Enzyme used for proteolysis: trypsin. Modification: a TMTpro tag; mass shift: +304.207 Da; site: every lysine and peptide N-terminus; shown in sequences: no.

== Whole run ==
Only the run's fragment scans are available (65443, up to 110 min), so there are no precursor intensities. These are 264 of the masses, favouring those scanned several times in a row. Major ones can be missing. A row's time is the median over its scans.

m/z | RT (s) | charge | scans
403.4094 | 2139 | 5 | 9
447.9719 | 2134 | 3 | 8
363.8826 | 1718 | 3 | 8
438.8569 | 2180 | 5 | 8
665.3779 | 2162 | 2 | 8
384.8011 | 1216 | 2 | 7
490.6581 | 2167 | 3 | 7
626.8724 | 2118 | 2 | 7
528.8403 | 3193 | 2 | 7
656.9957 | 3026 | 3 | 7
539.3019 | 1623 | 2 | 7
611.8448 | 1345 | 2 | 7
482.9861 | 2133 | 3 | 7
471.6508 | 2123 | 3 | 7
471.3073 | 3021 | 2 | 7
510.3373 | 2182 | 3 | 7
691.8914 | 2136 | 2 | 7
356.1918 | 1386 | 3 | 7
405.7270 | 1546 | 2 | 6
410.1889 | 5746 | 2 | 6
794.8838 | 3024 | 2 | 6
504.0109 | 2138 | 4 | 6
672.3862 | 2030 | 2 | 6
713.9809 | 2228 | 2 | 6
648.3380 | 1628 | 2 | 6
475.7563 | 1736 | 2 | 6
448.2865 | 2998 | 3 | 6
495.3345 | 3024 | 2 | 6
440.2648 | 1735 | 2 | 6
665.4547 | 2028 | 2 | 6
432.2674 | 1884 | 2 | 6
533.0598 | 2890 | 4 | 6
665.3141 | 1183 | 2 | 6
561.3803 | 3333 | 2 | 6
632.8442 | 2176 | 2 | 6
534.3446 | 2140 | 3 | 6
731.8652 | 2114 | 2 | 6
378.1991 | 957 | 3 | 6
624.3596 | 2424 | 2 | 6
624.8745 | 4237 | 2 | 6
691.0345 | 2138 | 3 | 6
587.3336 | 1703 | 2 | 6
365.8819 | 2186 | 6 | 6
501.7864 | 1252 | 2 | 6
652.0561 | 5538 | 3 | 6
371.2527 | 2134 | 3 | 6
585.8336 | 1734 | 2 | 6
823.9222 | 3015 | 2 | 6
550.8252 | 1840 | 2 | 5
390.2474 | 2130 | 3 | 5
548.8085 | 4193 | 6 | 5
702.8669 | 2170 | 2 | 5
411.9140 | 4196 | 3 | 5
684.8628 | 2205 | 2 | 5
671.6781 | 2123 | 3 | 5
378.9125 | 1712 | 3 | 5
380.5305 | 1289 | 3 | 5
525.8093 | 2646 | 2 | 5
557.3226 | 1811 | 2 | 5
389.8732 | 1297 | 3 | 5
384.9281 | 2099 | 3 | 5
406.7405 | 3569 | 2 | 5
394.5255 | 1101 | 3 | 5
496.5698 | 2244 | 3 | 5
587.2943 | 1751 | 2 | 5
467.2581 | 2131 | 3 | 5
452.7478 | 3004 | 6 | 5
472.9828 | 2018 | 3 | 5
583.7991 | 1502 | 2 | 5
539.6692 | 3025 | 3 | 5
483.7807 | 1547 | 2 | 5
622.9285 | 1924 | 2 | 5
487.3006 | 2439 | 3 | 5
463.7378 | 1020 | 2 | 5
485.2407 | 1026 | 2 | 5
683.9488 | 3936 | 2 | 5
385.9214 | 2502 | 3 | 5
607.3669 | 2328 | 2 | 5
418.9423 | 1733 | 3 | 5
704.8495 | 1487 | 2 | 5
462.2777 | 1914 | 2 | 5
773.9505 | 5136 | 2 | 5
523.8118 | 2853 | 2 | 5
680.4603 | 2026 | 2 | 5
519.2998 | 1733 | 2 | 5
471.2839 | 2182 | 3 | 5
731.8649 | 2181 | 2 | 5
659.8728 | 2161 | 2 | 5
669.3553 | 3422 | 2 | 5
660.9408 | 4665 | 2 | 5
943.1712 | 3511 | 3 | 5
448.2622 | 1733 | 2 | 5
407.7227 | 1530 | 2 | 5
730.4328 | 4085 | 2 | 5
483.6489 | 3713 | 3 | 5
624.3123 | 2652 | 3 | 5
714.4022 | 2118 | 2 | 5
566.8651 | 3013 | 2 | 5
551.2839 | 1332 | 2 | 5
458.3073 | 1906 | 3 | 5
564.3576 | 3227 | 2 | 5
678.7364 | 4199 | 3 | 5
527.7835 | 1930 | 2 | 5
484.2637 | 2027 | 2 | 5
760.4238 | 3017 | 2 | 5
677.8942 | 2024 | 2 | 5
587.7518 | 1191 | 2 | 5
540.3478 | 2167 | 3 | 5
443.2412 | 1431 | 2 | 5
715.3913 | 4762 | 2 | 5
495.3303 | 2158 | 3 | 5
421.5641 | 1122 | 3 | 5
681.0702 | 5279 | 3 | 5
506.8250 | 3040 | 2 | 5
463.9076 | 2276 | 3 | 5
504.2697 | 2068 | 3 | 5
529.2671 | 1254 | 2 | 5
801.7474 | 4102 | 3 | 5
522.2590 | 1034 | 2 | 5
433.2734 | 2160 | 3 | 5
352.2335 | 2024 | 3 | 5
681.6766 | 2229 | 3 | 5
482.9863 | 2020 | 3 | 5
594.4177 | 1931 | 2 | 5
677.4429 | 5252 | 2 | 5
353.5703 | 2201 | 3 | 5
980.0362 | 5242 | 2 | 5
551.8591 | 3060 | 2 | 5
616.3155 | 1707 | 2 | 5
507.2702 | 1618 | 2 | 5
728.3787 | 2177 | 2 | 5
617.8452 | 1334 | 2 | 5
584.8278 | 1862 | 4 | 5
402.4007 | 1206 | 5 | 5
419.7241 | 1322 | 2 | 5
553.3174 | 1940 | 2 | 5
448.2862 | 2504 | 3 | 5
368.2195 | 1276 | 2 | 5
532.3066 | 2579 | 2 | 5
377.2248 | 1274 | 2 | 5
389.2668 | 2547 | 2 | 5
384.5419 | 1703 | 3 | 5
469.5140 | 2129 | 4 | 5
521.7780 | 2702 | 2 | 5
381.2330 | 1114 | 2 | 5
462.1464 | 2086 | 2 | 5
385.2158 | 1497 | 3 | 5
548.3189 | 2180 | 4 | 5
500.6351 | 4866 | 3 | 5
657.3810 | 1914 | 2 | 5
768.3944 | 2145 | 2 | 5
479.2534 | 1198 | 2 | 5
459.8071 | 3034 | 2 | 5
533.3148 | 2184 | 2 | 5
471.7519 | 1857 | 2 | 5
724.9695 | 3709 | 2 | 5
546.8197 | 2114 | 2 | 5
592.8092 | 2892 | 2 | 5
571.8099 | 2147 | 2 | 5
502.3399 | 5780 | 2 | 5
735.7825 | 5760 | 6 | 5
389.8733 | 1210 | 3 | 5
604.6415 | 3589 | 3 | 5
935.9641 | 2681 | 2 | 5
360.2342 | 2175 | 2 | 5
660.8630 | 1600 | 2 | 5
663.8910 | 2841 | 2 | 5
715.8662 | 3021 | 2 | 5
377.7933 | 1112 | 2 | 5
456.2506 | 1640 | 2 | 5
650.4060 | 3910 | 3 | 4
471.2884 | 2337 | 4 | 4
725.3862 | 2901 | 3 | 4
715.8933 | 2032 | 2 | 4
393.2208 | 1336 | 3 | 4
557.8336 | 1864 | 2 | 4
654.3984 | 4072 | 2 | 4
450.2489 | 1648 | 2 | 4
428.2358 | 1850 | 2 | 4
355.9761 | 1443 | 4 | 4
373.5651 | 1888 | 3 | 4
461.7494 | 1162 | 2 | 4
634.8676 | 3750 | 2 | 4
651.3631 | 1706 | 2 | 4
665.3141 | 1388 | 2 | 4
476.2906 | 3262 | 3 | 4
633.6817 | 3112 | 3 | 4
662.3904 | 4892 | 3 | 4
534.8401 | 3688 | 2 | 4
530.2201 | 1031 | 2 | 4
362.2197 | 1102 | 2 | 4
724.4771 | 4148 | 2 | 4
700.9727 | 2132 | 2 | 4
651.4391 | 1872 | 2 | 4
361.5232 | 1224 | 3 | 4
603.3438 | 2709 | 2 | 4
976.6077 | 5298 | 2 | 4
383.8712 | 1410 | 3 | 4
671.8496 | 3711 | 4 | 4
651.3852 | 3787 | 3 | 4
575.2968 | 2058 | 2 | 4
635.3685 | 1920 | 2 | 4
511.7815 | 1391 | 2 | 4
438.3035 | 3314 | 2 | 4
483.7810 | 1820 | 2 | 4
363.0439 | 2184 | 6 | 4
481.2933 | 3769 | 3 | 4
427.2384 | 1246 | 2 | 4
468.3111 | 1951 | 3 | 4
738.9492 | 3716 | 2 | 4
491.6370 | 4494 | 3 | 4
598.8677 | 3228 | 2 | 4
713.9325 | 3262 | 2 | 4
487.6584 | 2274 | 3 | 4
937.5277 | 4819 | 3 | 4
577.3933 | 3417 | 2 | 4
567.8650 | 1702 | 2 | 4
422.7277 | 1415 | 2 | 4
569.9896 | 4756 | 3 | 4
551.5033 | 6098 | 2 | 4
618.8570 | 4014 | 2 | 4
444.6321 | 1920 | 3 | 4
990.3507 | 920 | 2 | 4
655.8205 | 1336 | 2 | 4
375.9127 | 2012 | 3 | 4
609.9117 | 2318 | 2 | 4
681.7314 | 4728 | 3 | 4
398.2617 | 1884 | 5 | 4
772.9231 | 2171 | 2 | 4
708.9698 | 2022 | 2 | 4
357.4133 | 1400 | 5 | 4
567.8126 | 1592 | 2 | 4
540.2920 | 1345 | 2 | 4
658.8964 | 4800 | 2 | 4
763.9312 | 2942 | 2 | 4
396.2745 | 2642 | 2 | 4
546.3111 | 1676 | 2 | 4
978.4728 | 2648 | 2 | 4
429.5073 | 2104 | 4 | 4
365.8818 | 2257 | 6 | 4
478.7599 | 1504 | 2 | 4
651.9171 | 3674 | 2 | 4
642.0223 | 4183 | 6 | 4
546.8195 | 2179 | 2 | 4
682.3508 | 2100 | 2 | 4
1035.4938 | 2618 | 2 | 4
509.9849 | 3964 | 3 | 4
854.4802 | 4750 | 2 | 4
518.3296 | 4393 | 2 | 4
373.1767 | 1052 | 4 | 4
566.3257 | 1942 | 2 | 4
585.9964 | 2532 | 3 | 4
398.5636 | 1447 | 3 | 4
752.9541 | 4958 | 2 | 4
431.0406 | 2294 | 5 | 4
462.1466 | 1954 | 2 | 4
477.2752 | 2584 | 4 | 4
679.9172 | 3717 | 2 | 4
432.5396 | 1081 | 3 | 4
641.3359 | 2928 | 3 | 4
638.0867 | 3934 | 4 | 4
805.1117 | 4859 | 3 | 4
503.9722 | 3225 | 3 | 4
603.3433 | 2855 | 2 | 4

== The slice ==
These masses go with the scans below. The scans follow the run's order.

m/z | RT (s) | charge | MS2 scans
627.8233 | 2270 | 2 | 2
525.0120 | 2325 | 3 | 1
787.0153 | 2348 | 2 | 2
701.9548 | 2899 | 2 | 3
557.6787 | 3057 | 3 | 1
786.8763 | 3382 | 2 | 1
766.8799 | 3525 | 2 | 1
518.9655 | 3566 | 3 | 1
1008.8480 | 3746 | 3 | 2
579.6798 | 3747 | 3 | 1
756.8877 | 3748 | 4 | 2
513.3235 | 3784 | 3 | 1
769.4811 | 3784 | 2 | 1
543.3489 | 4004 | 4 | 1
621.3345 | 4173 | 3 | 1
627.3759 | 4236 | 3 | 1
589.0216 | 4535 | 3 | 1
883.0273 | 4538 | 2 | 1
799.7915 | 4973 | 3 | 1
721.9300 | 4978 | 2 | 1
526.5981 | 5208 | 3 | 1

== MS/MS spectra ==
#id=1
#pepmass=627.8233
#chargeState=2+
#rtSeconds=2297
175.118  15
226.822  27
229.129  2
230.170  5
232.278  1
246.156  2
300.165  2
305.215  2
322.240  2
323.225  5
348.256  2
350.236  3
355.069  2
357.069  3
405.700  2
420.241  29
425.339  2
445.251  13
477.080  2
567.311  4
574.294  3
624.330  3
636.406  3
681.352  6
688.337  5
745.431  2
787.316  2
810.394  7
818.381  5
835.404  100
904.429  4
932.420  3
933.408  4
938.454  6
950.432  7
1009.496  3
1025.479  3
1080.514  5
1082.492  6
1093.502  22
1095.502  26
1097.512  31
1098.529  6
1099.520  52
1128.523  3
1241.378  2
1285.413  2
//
Explained peaks:
175.118	y1 +R
246.156	y2 +A
445.251	y4 +QA
574.294	y5 +E
688.337	y7 +GG
835.404	y8 +F
420.241	b1 +N(deam)
567.311	b2 +F
624.330	b3 +G
681.352	b4 +G
810.394	b5 +E
938.454	b6 +Q
1009.496	b7 +A
229.129	y2-NH3
300.165	y3-NH3
818.381	y8-NH3
305.215	tag ion
Call: N(deam)FGGEQAAR
Reliability: 99%
Also possible: n/a

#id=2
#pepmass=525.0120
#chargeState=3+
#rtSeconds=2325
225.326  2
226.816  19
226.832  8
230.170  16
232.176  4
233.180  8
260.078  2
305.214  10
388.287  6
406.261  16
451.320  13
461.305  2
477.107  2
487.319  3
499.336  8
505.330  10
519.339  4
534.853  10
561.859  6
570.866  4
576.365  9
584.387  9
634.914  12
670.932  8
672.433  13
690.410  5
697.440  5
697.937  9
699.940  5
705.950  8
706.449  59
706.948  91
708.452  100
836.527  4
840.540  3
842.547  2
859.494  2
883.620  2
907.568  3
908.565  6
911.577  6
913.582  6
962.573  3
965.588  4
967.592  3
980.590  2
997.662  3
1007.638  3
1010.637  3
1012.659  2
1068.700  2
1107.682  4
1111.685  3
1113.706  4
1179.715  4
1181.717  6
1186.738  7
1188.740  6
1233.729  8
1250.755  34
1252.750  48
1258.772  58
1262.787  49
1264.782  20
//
Explained peaks:
451.320	y1 +K
883.620	y2 +K
997.662	y4 +GG
499.336	y4^2+
1068.700	y5 +A
534.853	y5^2+
505.330	b2 +LS
576.365	b3 +A
690.410	b5 +GG
561.859	b6^2+ +K
487.319	b2-H2O
519.339	parent-NH3^3+
305.214	tag ion
Call: LSAGGKK
Reliability: 90%
Also possible: n/a

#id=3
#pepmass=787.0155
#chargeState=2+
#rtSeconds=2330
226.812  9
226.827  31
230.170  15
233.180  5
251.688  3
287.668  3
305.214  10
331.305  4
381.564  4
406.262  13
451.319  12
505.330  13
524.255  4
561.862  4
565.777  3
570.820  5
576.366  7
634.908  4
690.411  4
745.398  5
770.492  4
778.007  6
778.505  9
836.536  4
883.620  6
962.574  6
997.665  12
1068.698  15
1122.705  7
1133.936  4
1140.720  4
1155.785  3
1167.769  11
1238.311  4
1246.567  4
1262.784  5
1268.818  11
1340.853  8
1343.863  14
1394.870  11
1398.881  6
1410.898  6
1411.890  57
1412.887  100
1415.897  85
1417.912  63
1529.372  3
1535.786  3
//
Same neutral mass as scan 2, at another charge and at about the same time. Recurring here: scan 2's b2, b3, b5, b6^2+, y1, y2, y4 and y5.
Explained peaks:
451.319	y1 +K
883.620	y2 +K
997.665	y4 +GG
1068.698	y5 +A
505.330	b2 +LS
576.366	b3 +A
690.411	b5 +GG
1122.705	b6 +K
561.862	b6^2+
778.007	parent-H2O^2+
778.505	parent-NH3^2+
305.214	tag ion
Call: LSAGGKK
Reliability: 85%
Also possible: another sequence or form, 15%

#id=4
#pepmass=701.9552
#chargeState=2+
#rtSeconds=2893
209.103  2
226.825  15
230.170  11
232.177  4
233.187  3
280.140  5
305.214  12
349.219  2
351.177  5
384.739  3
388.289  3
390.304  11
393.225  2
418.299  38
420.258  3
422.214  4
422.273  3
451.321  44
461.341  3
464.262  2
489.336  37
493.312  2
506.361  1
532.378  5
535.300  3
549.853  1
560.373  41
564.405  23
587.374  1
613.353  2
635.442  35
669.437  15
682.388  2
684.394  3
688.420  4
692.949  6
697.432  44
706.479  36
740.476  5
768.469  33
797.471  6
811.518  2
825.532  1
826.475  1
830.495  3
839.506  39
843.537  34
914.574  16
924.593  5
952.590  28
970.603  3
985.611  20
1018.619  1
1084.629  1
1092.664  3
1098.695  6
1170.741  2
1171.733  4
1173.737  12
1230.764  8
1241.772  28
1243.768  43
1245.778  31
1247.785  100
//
Explained peaks:
451.321	y1 +K
564.405	y2 +I
635.442	y3 +A
706.479	y4 +A
843.537	y5 +H
422.273	y5^2+
914.574	y6 +A
985.611	y7 +A
493.312	y7^2+
418.299	b1 +L
489.336	b2 +A
560.373	b3 +A
697.432	b4 +H
349.219	b4^2+
768.469	b5 +A
384.739	b5^2+
839.506	b6 +A
420.258	b6^2+
952.590	b7 +I
390.304	a1
461.341	a2
532.378	a3
669.437	a4
740.476	a5
924.593	a7
692.949	parent-H2O^2+
209.103	internal-AH
280.140	internal-AAH
351.177	internal-AAHA
393.225	internal-HAAI
305.214	tag ion
Call: LAAHAAIK
Reliability: 99%
Also possible: n/a

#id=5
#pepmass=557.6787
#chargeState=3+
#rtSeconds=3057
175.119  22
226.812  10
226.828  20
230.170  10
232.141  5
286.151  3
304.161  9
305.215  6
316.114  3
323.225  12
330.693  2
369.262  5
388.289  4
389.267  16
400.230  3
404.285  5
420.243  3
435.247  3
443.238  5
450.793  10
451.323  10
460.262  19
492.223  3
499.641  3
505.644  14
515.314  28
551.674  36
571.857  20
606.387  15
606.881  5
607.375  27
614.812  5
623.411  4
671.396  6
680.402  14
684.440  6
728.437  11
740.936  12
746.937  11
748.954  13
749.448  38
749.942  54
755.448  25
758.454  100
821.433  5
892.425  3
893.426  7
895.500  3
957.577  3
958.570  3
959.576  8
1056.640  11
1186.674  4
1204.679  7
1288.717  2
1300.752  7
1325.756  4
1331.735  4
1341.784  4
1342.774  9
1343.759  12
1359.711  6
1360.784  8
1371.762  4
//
Explained peaks:
175.119	y1 +R
304.161	y2 +E
460.262	y3 +R
404.285	b1 +V
606.387	b5^2+
684.440	b6^2+ +R
748.954	b7^2+ +E
286.151	y2-H2O
443.238	y3-NH3
551.674	parent-H2O^3+
305.215	tag ion
Call: VLKFDRER
Reliability: 90%
Also possible: n/a

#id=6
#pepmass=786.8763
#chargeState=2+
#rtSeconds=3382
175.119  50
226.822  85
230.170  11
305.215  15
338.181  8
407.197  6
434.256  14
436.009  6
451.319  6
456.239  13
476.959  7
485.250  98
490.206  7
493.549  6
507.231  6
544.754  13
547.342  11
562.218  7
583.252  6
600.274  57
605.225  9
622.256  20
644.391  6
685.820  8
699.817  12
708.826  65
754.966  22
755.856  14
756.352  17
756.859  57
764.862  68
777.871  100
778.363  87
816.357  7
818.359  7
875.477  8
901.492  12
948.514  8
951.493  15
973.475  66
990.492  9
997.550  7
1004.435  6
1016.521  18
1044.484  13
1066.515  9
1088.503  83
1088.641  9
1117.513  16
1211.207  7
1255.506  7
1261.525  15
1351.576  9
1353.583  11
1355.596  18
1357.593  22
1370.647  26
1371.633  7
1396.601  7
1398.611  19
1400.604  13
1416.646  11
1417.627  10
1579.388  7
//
Explained peaks:
175.119	y1 +R
338.181	y2 +Y
485.250	y3 +F
600.274	y4 +D
816.357	y6 +TD
1004.435	y8 +TS
1117.513	y9 +I
456.239	b1 +E(na)
973.475	b6
1088.503	b7 +D
583.252	y4-NH3
777.871	parent-H2O^2+
778.363	parent-NH3^2+
305.215	tag ion
Call: EITSTDDFYR plus a sodium ion in place of a proton (+21.982 Da), site not determined
Reliability: 90%
Also possible: n/a

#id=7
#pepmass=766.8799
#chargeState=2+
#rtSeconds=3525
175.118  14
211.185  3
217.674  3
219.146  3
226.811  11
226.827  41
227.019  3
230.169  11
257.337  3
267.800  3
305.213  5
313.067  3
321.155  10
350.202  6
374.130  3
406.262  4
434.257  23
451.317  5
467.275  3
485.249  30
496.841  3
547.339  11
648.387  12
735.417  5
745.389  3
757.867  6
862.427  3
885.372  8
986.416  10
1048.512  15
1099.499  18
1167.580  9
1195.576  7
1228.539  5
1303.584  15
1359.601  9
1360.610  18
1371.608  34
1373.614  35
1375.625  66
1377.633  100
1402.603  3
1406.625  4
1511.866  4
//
Explained peaks:
175.118	y1 +R
485.249	y3 +FY
885.372	y7
986.416	y8 +T
1099.499	y9 +I
434.257	b1 +E
547.339	b2 +I
648.387	b3 +T
735.417	b4 +S
1048.512	b7 +TDD(-h2o)
1195.576	b8 +F
321.155	y2-NH3
406.262	a1
1167.580	a8
757.867	parent-H2O^2+
305.213	tag ion
Call: EITSTDD(-h2o)FYR
Reliability: 30%
Also possible: EITSTD(-h2o)DFYR, 30%; EITST(-h2o)DDFYR, 30%
These differ only in where the modification sits.

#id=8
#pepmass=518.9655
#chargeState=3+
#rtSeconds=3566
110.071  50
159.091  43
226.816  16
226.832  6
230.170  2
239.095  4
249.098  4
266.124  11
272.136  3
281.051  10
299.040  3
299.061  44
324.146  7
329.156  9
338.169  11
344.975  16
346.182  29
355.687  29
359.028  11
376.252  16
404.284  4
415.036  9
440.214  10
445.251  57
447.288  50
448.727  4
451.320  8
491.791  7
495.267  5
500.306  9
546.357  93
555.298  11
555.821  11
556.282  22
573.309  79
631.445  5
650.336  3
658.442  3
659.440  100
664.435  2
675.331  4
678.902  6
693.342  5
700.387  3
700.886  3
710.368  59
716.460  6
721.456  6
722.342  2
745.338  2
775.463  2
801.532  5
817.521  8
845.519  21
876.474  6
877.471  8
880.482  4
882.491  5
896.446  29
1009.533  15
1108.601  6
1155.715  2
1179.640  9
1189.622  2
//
Explained peaks:
346.182	y4
445.251	y5 +V
573.309	y6 +Q
710.368	y7 +H
355.687	y7^2+
896.446	y8 +W
448.727	y8^2+
1009.533	y9 +L
1108.601	y10 +V
1179.640	y11 +A
376.252	b1 +A
447.288	b2 +A
546.357	b3 +V
659.440	b4 +L
845.519	b5 +W
491.791	b6^2+ +H
555.821	b7^2+ +Q
272.136	y3-NH3
329.156	y4-NH3
556.282	y6-NH3
693.342	y7-NH3
440.214	y8-NH3^2+
631.445	a4
817.521	a5
266.124	internal-HQ
324.146	internal-WH
110.071	imm. H
159.091	imm. W
Call: AAVLWHQVGGGR
Reliability: 99%
Also possible: n/a

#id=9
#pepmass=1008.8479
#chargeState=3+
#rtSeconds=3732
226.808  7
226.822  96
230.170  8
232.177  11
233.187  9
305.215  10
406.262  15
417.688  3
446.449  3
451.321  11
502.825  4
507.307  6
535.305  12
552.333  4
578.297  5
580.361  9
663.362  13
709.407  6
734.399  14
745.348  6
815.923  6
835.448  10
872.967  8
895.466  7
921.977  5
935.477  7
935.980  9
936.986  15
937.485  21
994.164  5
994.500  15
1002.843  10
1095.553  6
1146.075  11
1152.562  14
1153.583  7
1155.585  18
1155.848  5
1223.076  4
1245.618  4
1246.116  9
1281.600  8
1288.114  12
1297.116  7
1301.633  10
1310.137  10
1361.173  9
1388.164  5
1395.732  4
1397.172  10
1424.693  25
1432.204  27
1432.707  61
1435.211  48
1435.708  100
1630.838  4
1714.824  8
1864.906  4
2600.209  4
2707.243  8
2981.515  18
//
Explained peaks:
451.321	y1 +K
580.361	y2 +E
709.407	y3 +Q(deam)
895.466	y5 +GE
1155.585	y7 +PY
578.297	y7^2+
1630.838	y11
815.923	y11^2+
936.986	y13^2+ +EL
994.500	y14^2+ +D
1095.553	y16^2+ +TT
1146.075	y17^2+ +T
1245.618	y19^2+ +QA
1310.137	y20^2+ +E
406.262	b1 +T
535.305	b2 +E
663.362	b3 +Q
734.399	b4 +A
835.448	b5 +T
1152.562	b8 +TTD
935.477	b14^2+
1301.633	y20-NH3^2+
507.307	a2
1002.843	parent-H2O^3+
305.215	tag ion
935.980	b14^2+ isotope
937.485	y13^2+ isotope
1246.116	y19^2+ isotope
Call: TEQATTTDELAFTRPYGEQ(deam)EK
Reliability: 99%
Also possible: n/a

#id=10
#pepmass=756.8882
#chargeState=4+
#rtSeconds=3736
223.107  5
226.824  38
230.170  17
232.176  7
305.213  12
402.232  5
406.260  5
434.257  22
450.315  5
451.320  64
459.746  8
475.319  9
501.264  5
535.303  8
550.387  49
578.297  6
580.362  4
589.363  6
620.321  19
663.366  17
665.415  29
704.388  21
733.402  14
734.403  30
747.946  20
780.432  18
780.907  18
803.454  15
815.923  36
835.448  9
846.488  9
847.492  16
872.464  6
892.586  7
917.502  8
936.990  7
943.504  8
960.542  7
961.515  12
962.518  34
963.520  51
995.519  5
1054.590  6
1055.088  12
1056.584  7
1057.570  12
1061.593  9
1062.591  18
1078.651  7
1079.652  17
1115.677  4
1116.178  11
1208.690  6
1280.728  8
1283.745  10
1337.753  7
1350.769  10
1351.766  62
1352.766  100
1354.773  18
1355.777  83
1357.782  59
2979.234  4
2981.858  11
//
The same neutral mass as scan 9, at another charge and at about the same time. Shared peaks include that scan's b3, b4, b5, y1, y2, y7^2+, y11^2+ and y13^2+.
Explained peaks:
451.320	y1 +K
580.362	y2 +E
578.297	y7^2+
815.923	y11^2+
872.464	y12^2+ +L
936.990	y13^2+ +E
406.260	b1 +T
535.303	b2 +E
663.366	b3 +Q
734.403	b4 +A
835.448	b5 +T
305.213	tag ion
Call: TEQATTTDELAFTRPYGEQ(deam)EK
Reliability: 90%
Also possible: n/a

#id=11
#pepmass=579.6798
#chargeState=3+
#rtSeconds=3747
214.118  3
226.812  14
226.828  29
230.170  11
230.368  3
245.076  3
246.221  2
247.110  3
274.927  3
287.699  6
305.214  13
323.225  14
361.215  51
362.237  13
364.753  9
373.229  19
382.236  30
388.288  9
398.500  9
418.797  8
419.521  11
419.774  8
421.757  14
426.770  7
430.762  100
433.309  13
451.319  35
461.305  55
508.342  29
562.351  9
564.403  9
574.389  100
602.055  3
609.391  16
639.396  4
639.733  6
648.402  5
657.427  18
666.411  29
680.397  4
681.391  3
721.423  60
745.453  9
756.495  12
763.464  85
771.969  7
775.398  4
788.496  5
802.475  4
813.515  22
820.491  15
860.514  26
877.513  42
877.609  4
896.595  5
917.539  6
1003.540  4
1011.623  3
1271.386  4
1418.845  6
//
Explained peaks:
451.319	y1 +K
508.342	y2 +G
609.391	y3 +T
666.411	y4 +G
763.464	y5 +P
382.236	y5^2+
860.514	y6 +P
430.762	y6^2+
917.539	y7 +G
362.237	b1 +G
461.305	b2 +V
574.389	b3 +L
721.423	b4 +M(ox)
820.491	b5 +V
877.513	b6 +G
648.402	y4-H2O
745.453	y5-H2O
373.229	y5-H2O^2+
421.757	y6-H2O^2+
657.427	b4-CH4SO
756.495	b5-CH4SO
802.475	b5-H2O
813.515	b6-CH4SO
433.309	a2
247.110	internal-M(ox)V
305.214	tag ion
Call: GVLM(ox)VGPPGTGK
Reliability: 99%
Also possible: n/a

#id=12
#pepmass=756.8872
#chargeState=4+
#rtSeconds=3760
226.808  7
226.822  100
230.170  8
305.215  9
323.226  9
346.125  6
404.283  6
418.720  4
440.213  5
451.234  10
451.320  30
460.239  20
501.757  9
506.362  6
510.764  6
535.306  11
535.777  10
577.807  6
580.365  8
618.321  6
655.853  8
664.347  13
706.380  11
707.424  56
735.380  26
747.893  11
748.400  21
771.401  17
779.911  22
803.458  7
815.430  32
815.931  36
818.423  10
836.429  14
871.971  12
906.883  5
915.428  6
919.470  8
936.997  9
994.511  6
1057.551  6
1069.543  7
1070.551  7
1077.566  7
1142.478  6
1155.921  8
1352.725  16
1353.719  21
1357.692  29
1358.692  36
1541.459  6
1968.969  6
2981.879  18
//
The same neutral mass as scan 9, at another charge and at about the same time. A modification may sit on another residue here, which would move the fragments between the two sites. The peaks in common include scan 9's b2, y1 and y2.
Explained peaks:
451.320	y1 +K
580.365	y2 +E
1057.551	y6
577.807	y7^2+ +P
655.853	y8^2+ +R
706.380	y9^2+ +T
779.911	y10^2+ +F
815.430	y11^2+ +A
871.971	y12^2+ +L
535.306	b2 +TE
664.347	b3 +Q(deam)
735.380	b4 +A
836.429	b5 +T
771.401	y10-NH3^2+
1968.969	y14-H2O
818.423	b5-H2O
919.470	b6-H2O
346.125	internal-TDE
305.215	tag ion
815.931	y11^2+ isotope
Call: TEQ(deam)ATTTDELAFTRPYGEQEK
Reliability: 99%
Also possible: n/a

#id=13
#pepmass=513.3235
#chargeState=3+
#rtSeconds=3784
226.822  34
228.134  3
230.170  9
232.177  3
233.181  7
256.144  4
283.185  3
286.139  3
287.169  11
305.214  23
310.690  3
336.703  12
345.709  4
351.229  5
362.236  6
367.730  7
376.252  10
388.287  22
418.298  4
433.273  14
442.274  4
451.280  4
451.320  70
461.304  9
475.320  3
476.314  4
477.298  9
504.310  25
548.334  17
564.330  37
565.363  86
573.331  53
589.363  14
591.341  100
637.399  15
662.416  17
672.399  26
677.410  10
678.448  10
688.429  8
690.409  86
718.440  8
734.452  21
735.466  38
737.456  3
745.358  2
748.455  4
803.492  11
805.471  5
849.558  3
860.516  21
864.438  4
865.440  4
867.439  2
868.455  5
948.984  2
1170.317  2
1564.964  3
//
Explained peaks:
451.320	y1 +K
565.363	y2 +N
283.185	y2^2+
678.448	y3 +L
735.466	y4 +G
362.236	b1 +G
433.273	b2 +A
504.310	b3 +A
591.341	b4 +S
690.409	b5 +V
803.492	b6 +I
860.516	b7 +G
548.334	y2-NH3
718.440	y4-NH3
573.331	b4-H2O
672.399	b5-H2O
476.314	a3
662.416	a5
228.134	internal-LN
305.214	tag ion
Call: GAASVIGLNK
Reliability: 99%
Also possible: n/a

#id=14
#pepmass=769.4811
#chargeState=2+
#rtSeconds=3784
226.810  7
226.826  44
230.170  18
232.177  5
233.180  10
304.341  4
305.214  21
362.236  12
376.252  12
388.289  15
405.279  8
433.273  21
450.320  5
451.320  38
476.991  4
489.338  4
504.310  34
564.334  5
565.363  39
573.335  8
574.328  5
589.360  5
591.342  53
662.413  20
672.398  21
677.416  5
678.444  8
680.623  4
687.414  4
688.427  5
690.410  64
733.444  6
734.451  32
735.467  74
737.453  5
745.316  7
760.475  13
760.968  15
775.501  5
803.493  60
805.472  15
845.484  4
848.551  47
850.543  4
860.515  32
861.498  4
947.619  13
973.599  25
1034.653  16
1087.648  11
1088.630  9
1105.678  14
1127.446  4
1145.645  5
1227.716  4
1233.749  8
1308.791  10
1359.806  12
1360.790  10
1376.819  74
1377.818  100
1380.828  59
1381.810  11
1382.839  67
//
Same neutral mass as scan 13, in a different charge state and at about the same time. The peaks in common include that scan's b4, b5, b6, b7, y1, y2, y3 and y4.
Explained peaks:
451.320	y1 +K
565.363	y2 +N
678.444	y3 +L
735.467	y4 +G
848.551	y5 +I
947.619	y6 +V
1034.653	y7 +S
362.236	b1 +G
433.273	b2 +A
504.310	b3 +A
591.342	b4 +S
690.410	b5 +V
803.493	b6 +I
860.515	b7 +G
973.599	b8 +L
1087.648	b9 +N
573.335	b4-H2O
672.398	b5-H2O
405.279	a2
662.413	a5
775.501	a6
760.475	parent-H2O^2+
760.968	parent-NH3^2+
305.214	tag ion
Call: GAASVIGLNK
Reliability: 99%
Also possible: n/a

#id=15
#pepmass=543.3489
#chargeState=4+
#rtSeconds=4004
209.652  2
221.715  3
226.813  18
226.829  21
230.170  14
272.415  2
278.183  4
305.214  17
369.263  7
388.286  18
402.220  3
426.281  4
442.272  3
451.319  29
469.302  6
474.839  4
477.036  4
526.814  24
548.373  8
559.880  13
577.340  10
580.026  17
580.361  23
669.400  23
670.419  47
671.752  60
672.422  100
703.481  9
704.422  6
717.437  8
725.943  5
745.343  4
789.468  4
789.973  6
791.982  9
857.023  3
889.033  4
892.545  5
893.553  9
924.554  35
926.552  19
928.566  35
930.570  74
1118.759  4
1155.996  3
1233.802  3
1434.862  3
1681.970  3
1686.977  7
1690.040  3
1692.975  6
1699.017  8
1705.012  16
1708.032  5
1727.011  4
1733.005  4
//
Explained peaks:
451.319	y1 +K
1118.759	y7
559.880	y7^2+
717.437	y10^2+ +AED
369.263	b1^2+ +K
469.302	b3^2+ +AE
526.814	b4^2+ +D
577.340	b5^2+ +T
669.400	b7^2+ +LA
725.943	b8^2+ +L
703.481	y3-NH3
305.214	tag ion
Call: KAEDTLALLRK
Reliability: 99%
Also possible: n/a

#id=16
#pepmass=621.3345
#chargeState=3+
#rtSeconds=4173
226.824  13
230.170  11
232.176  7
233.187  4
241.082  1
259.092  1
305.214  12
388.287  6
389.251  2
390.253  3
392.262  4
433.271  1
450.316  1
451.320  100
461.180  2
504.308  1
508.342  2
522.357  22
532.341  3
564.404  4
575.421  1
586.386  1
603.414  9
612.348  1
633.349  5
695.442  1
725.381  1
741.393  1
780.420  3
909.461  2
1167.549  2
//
Explained peaks:
451.320	y1 +K
564.404	y2 +L
695.442	y3 +M
433.271	b1 +Q
504.308	b2 +A
633.349	b3 +E
780.420	b4 +F
909.461	b5 +Q(deam)
1167.549	b7 +EE
241.082	internal-Q(deam)E-H2O
259.092	internal-Q(deam)E
305.214	tag ion
Call: QAEFQ(deam)EEMLK
Reliability: 99%
Also possible: n/a

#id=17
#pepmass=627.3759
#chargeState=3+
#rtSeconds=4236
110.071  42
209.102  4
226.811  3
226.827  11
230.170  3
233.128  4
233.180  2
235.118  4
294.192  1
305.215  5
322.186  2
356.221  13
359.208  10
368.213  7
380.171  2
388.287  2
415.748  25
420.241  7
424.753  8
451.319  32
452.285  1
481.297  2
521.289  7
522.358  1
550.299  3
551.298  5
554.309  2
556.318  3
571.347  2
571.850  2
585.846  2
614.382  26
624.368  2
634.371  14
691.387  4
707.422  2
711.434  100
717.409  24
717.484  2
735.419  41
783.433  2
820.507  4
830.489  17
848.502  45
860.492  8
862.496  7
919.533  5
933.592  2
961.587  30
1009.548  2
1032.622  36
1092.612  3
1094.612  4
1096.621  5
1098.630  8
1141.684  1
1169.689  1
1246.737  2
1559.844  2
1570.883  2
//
Explained peaks:
451.319	y1 +K
614.382	y2 +Y
711.434	y3 +P
356.221	y3^2+
424.753	y4^2+ +H
919.533	y5 +A
1246.737	y8 +TIL
420.241	b1 +D
521.289	b2 +T
634.371	b3 +L
735.419	b4 +T
848.502	b5 +I
961.587	b6 +L
1032.622	b7 +A
1169.689	b8 +H
717.409	b4-H2O
830.489	b5-H2O
707.422	a4
820.507	a5
933.592	a6
1141.684	a8
209.102	internal-AH
235.118	internal-HP
322.186	internal-LAH
110.071	imm. H
305.215	tag ion
Call: DTLTILAHPYK
Reliability: 99%
Also possible: n/a

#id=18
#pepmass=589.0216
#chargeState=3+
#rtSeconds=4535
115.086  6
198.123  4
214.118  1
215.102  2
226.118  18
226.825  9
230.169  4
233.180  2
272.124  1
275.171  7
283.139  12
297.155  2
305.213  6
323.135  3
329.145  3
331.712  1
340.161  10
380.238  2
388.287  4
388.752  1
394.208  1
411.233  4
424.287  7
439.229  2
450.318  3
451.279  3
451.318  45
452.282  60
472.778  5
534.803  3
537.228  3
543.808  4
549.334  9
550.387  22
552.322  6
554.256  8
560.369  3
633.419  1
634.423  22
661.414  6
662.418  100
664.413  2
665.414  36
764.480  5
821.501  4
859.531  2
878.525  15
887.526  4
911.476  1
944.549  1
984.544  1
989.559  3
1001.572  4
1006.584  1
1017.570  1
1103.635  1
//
Explained peaks:
451.318	y1 +K
550.387	y2 +V
665.414	y3 +D
764.480	y4 +V
821.501	y5 +G
878.525	y6 +G
1006.584	y7 +Q
1103.635	y8 +P
552.322	y8^2+
452.282	b1 +F
549.334	b2 +P
662.418	b3 +L
887.526	b5 +PQ
944.549	b6 +G
1001.572	b7 +G
989.559	y7-NH3
543.808	y8-NH3^2+
984.544	b7-NH3
424.287	a1
634.423	a3
859.531	a5
198.123	internal-PQ-CO
214.118	internal-GGV
215.102	internal-VD
226.118	internal-PQ
272.124	internal-GVD
283.139	internal-PQG
329.145	internal-GGVD
340.161	internal-PQGG
439.229	internal-PQGGV
554.256	internal-PQGGVD
305.213	tag ion
Call: FPLPQGGVDVK
Reliability: 99%
Also possible: n/a

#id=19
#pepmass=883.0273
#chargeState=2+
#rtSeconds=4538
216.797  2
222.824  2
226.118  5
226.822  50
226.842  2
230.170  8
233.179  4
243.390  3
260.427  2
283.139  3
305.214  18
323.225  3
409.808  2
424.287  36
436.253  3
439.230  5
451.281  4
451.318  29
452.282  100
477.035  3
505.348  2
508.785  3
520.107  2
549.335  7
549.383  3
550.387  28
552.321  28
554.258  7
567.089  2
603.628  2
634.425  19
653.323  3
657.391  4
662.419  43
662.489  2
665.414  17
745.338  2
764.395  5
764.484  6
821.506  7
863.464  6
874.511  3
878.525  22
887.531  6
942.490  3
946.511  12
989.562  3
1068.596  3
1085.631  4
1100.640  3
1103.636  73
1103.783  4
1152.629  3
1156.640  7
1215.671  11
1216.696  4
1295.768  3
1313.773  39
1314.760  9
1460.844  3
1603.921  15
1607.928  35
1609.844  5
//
The same neutral mass as scan 18, in a different charge state and at about the same time. Shared peaks include that scan's y1, y2, y3, y4, y5, y6, y8 and y8^2+.
Explained peaks:
451.318	y1 +K
550.387	y2 +V
665.414	y3 +D
764.484	y4 +V
821.506	y5 +G
878.525	y6 +G
1103.636	y8 +PQ
552.321	y8^2+
1313.773	y10 +PL
657.391	y10^2+
452.282	b1 +F
549.335	b2 +P
662.419	b3 +L
887.531	b5 +PQ
1100.640	b8 +GGV
1215.671	b9 +D
989.562	y7-NH3
1085.631	y8-H2O
1295.768	y10-H2O
424.287	a1
634.425	a3
874.511	parent-NH3^2+
226.118	internal-PQ
283.139	internal-PQG
436.253	internal-PLPQ
439.230	internal-PQGGV
554.258	internal-PQGGVD
305.214	tag ion
Call: FPLPQGGVDVK
Reliability: 99%
Also possible: n/a

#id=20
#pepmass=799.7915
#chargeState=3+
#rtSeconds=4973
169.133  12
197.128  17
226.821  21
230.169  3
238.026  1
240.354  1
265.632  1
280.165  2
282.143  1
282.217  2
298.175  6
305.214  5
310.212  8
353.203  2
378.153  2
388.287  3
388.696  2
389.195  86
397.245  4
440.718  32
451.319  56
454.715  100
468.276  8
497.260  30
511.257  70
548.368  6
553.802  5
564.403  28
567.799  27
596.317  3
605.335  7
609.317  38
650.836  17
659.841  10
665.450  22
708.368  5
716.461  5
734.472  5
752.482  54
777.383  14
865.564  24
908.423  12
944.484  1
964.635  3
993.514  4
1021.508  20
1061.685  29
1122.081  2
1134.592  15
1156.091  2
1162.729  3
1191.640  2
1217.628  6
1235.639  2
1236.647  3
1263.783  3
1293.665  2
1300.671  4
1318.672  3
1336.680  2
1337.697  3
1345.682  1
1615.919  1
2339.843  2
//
Explained peaks:
451.319	y1 +K
564.403	y2 +L
665.450	y3 +T
752.482	y4 +S
865.564	y5 +I
964.635	y6 +V
1061.685	y7 +P
1162.729	y8 +T
1263.783	y9 +T
468.276	b1 +Y
605.335	b2 +H
777.383	b4 +GD
389.195	b4^2+
908.423	b5 +M
454.715	b5^2+
1021.508	b6 +L
511.257	b6^2+
1134.592	b7 +L
567.799	b7^2+
1235.639	b8 +T
1336.680	b9 +T
734.472	y4-H2O
1217.628	b8-H2O
609.317	b8-H2O^2+
1318.672	b9-H2O
659.841	b9-H2O^2+
708.368	b10-H2O^2+
993.514	a6
169.133	internal-PV-CO
197.128	internal-PV
280.165	internal-TPV-H2O
298.175	internal-TPV
310.212	internal-PVI
397.245	internal-PVIS
305.214	tag ion
1236.647	b8 isotope
Call: YHGDMLLTTPVISTLK
Reliability: 99%
Also possible: n/a

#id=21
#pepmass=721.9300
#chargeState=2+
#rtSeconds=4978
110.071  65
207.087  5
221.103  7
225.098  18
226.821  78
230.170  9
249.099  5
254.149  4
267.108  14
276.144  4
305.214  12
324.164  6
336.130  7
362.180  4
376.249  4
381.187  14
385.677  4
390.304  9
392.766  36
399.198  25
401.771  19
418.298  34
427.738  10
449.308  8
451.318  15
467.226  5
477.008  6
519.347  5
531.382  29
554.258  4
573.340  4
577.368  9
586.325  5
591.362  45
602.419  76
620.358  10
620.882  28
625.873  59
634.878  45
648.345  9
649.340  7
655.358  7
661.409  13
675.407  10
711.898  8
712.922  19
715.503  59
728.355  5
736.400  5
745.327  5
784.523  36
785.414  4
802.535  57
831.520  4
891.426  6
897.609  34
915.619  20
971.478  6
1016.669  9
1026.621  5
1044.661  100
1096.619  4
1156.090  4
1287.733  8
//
Explained peaks:
399.198	y4
728.355	y7 +SLE
418.298	b1 +L
531.382	b2 +L
602.419	b3 +A
715.503	b4 +I
802.535	b5 +S
915.619	b6 +L
1044.661	b7 +E
591.362	b8^2+ +H
634.878	b9^2+ +S
381.187	y4-H2O
784.523	b5-H2O
897.609	b6-H2O
625.873	b9-H2O^2+
675.407	b10-H2O^2+
390.304	a1
1016.669	a7
712.922	parent-H2O^2+
207.087	internal-HS-H2O
225.098	internal-HS
249.099	internal-EH-H2O
267.108	internal-EH
324.164	internal-HSV
467.226	internal-SLEH
110.071	imm. H
305.214	tag ion
Call: LLAISLEHSVG
Reliability: 99%
Also possible: n/a

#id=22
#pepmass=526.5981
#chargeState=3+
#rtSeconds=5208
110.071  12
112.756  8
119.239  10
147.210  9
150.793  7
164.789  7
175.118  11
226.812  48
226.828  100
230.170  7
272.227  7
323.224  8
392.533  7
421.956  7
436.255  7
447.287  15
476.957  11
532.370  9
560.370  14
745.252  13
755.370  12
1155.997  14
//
Explained peaks: no assignments
Call: no reliable match

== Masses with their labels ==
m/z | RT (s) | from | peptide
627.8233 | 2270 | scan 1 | N(deam)FGGEQAAR
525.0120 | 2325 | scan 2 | LSAGGKK
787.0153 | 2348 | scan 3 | LSAGGKK
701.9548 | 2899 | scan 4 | LAAHAAIK
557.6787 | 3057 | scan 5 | VLKFDRER
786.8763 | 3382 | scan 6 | EITSTDDFYR plus a sodium ion in place of a proton (+21.982 Da), site not determined
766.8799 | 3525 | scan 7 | EITSTDD(-h2o)FYR (site uncertain)
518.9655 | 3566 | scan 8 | AAVLWHQVGGGR
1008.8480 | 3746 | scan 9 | TEQATTTDELAFTRPYGEQ(deam)EK
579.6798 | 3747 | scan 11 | GVLM(ox)VGPPGTGK
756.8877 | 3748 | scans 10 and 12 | TEQ(deam)ATTTDELAFTRPYGEQEK
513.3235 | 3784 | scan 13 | GAASVIGLNK
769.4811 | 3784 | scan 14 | GAASVIGLNK
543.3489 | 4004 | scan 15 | KAEDTLALLRK
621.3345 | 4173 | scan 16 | QAEFQ(deam)EEMLK
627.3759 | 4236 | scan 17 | DTLTILAHPYK
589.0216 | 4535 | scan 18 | FPLPQGGVDVK
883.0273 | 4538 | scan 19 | FPLPQGGVDVK
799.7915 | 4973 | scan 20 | YHGDMLLTTPVISTLK
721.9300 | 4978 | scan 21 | LLAISLEHSVG
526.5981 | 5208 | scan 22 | unassigned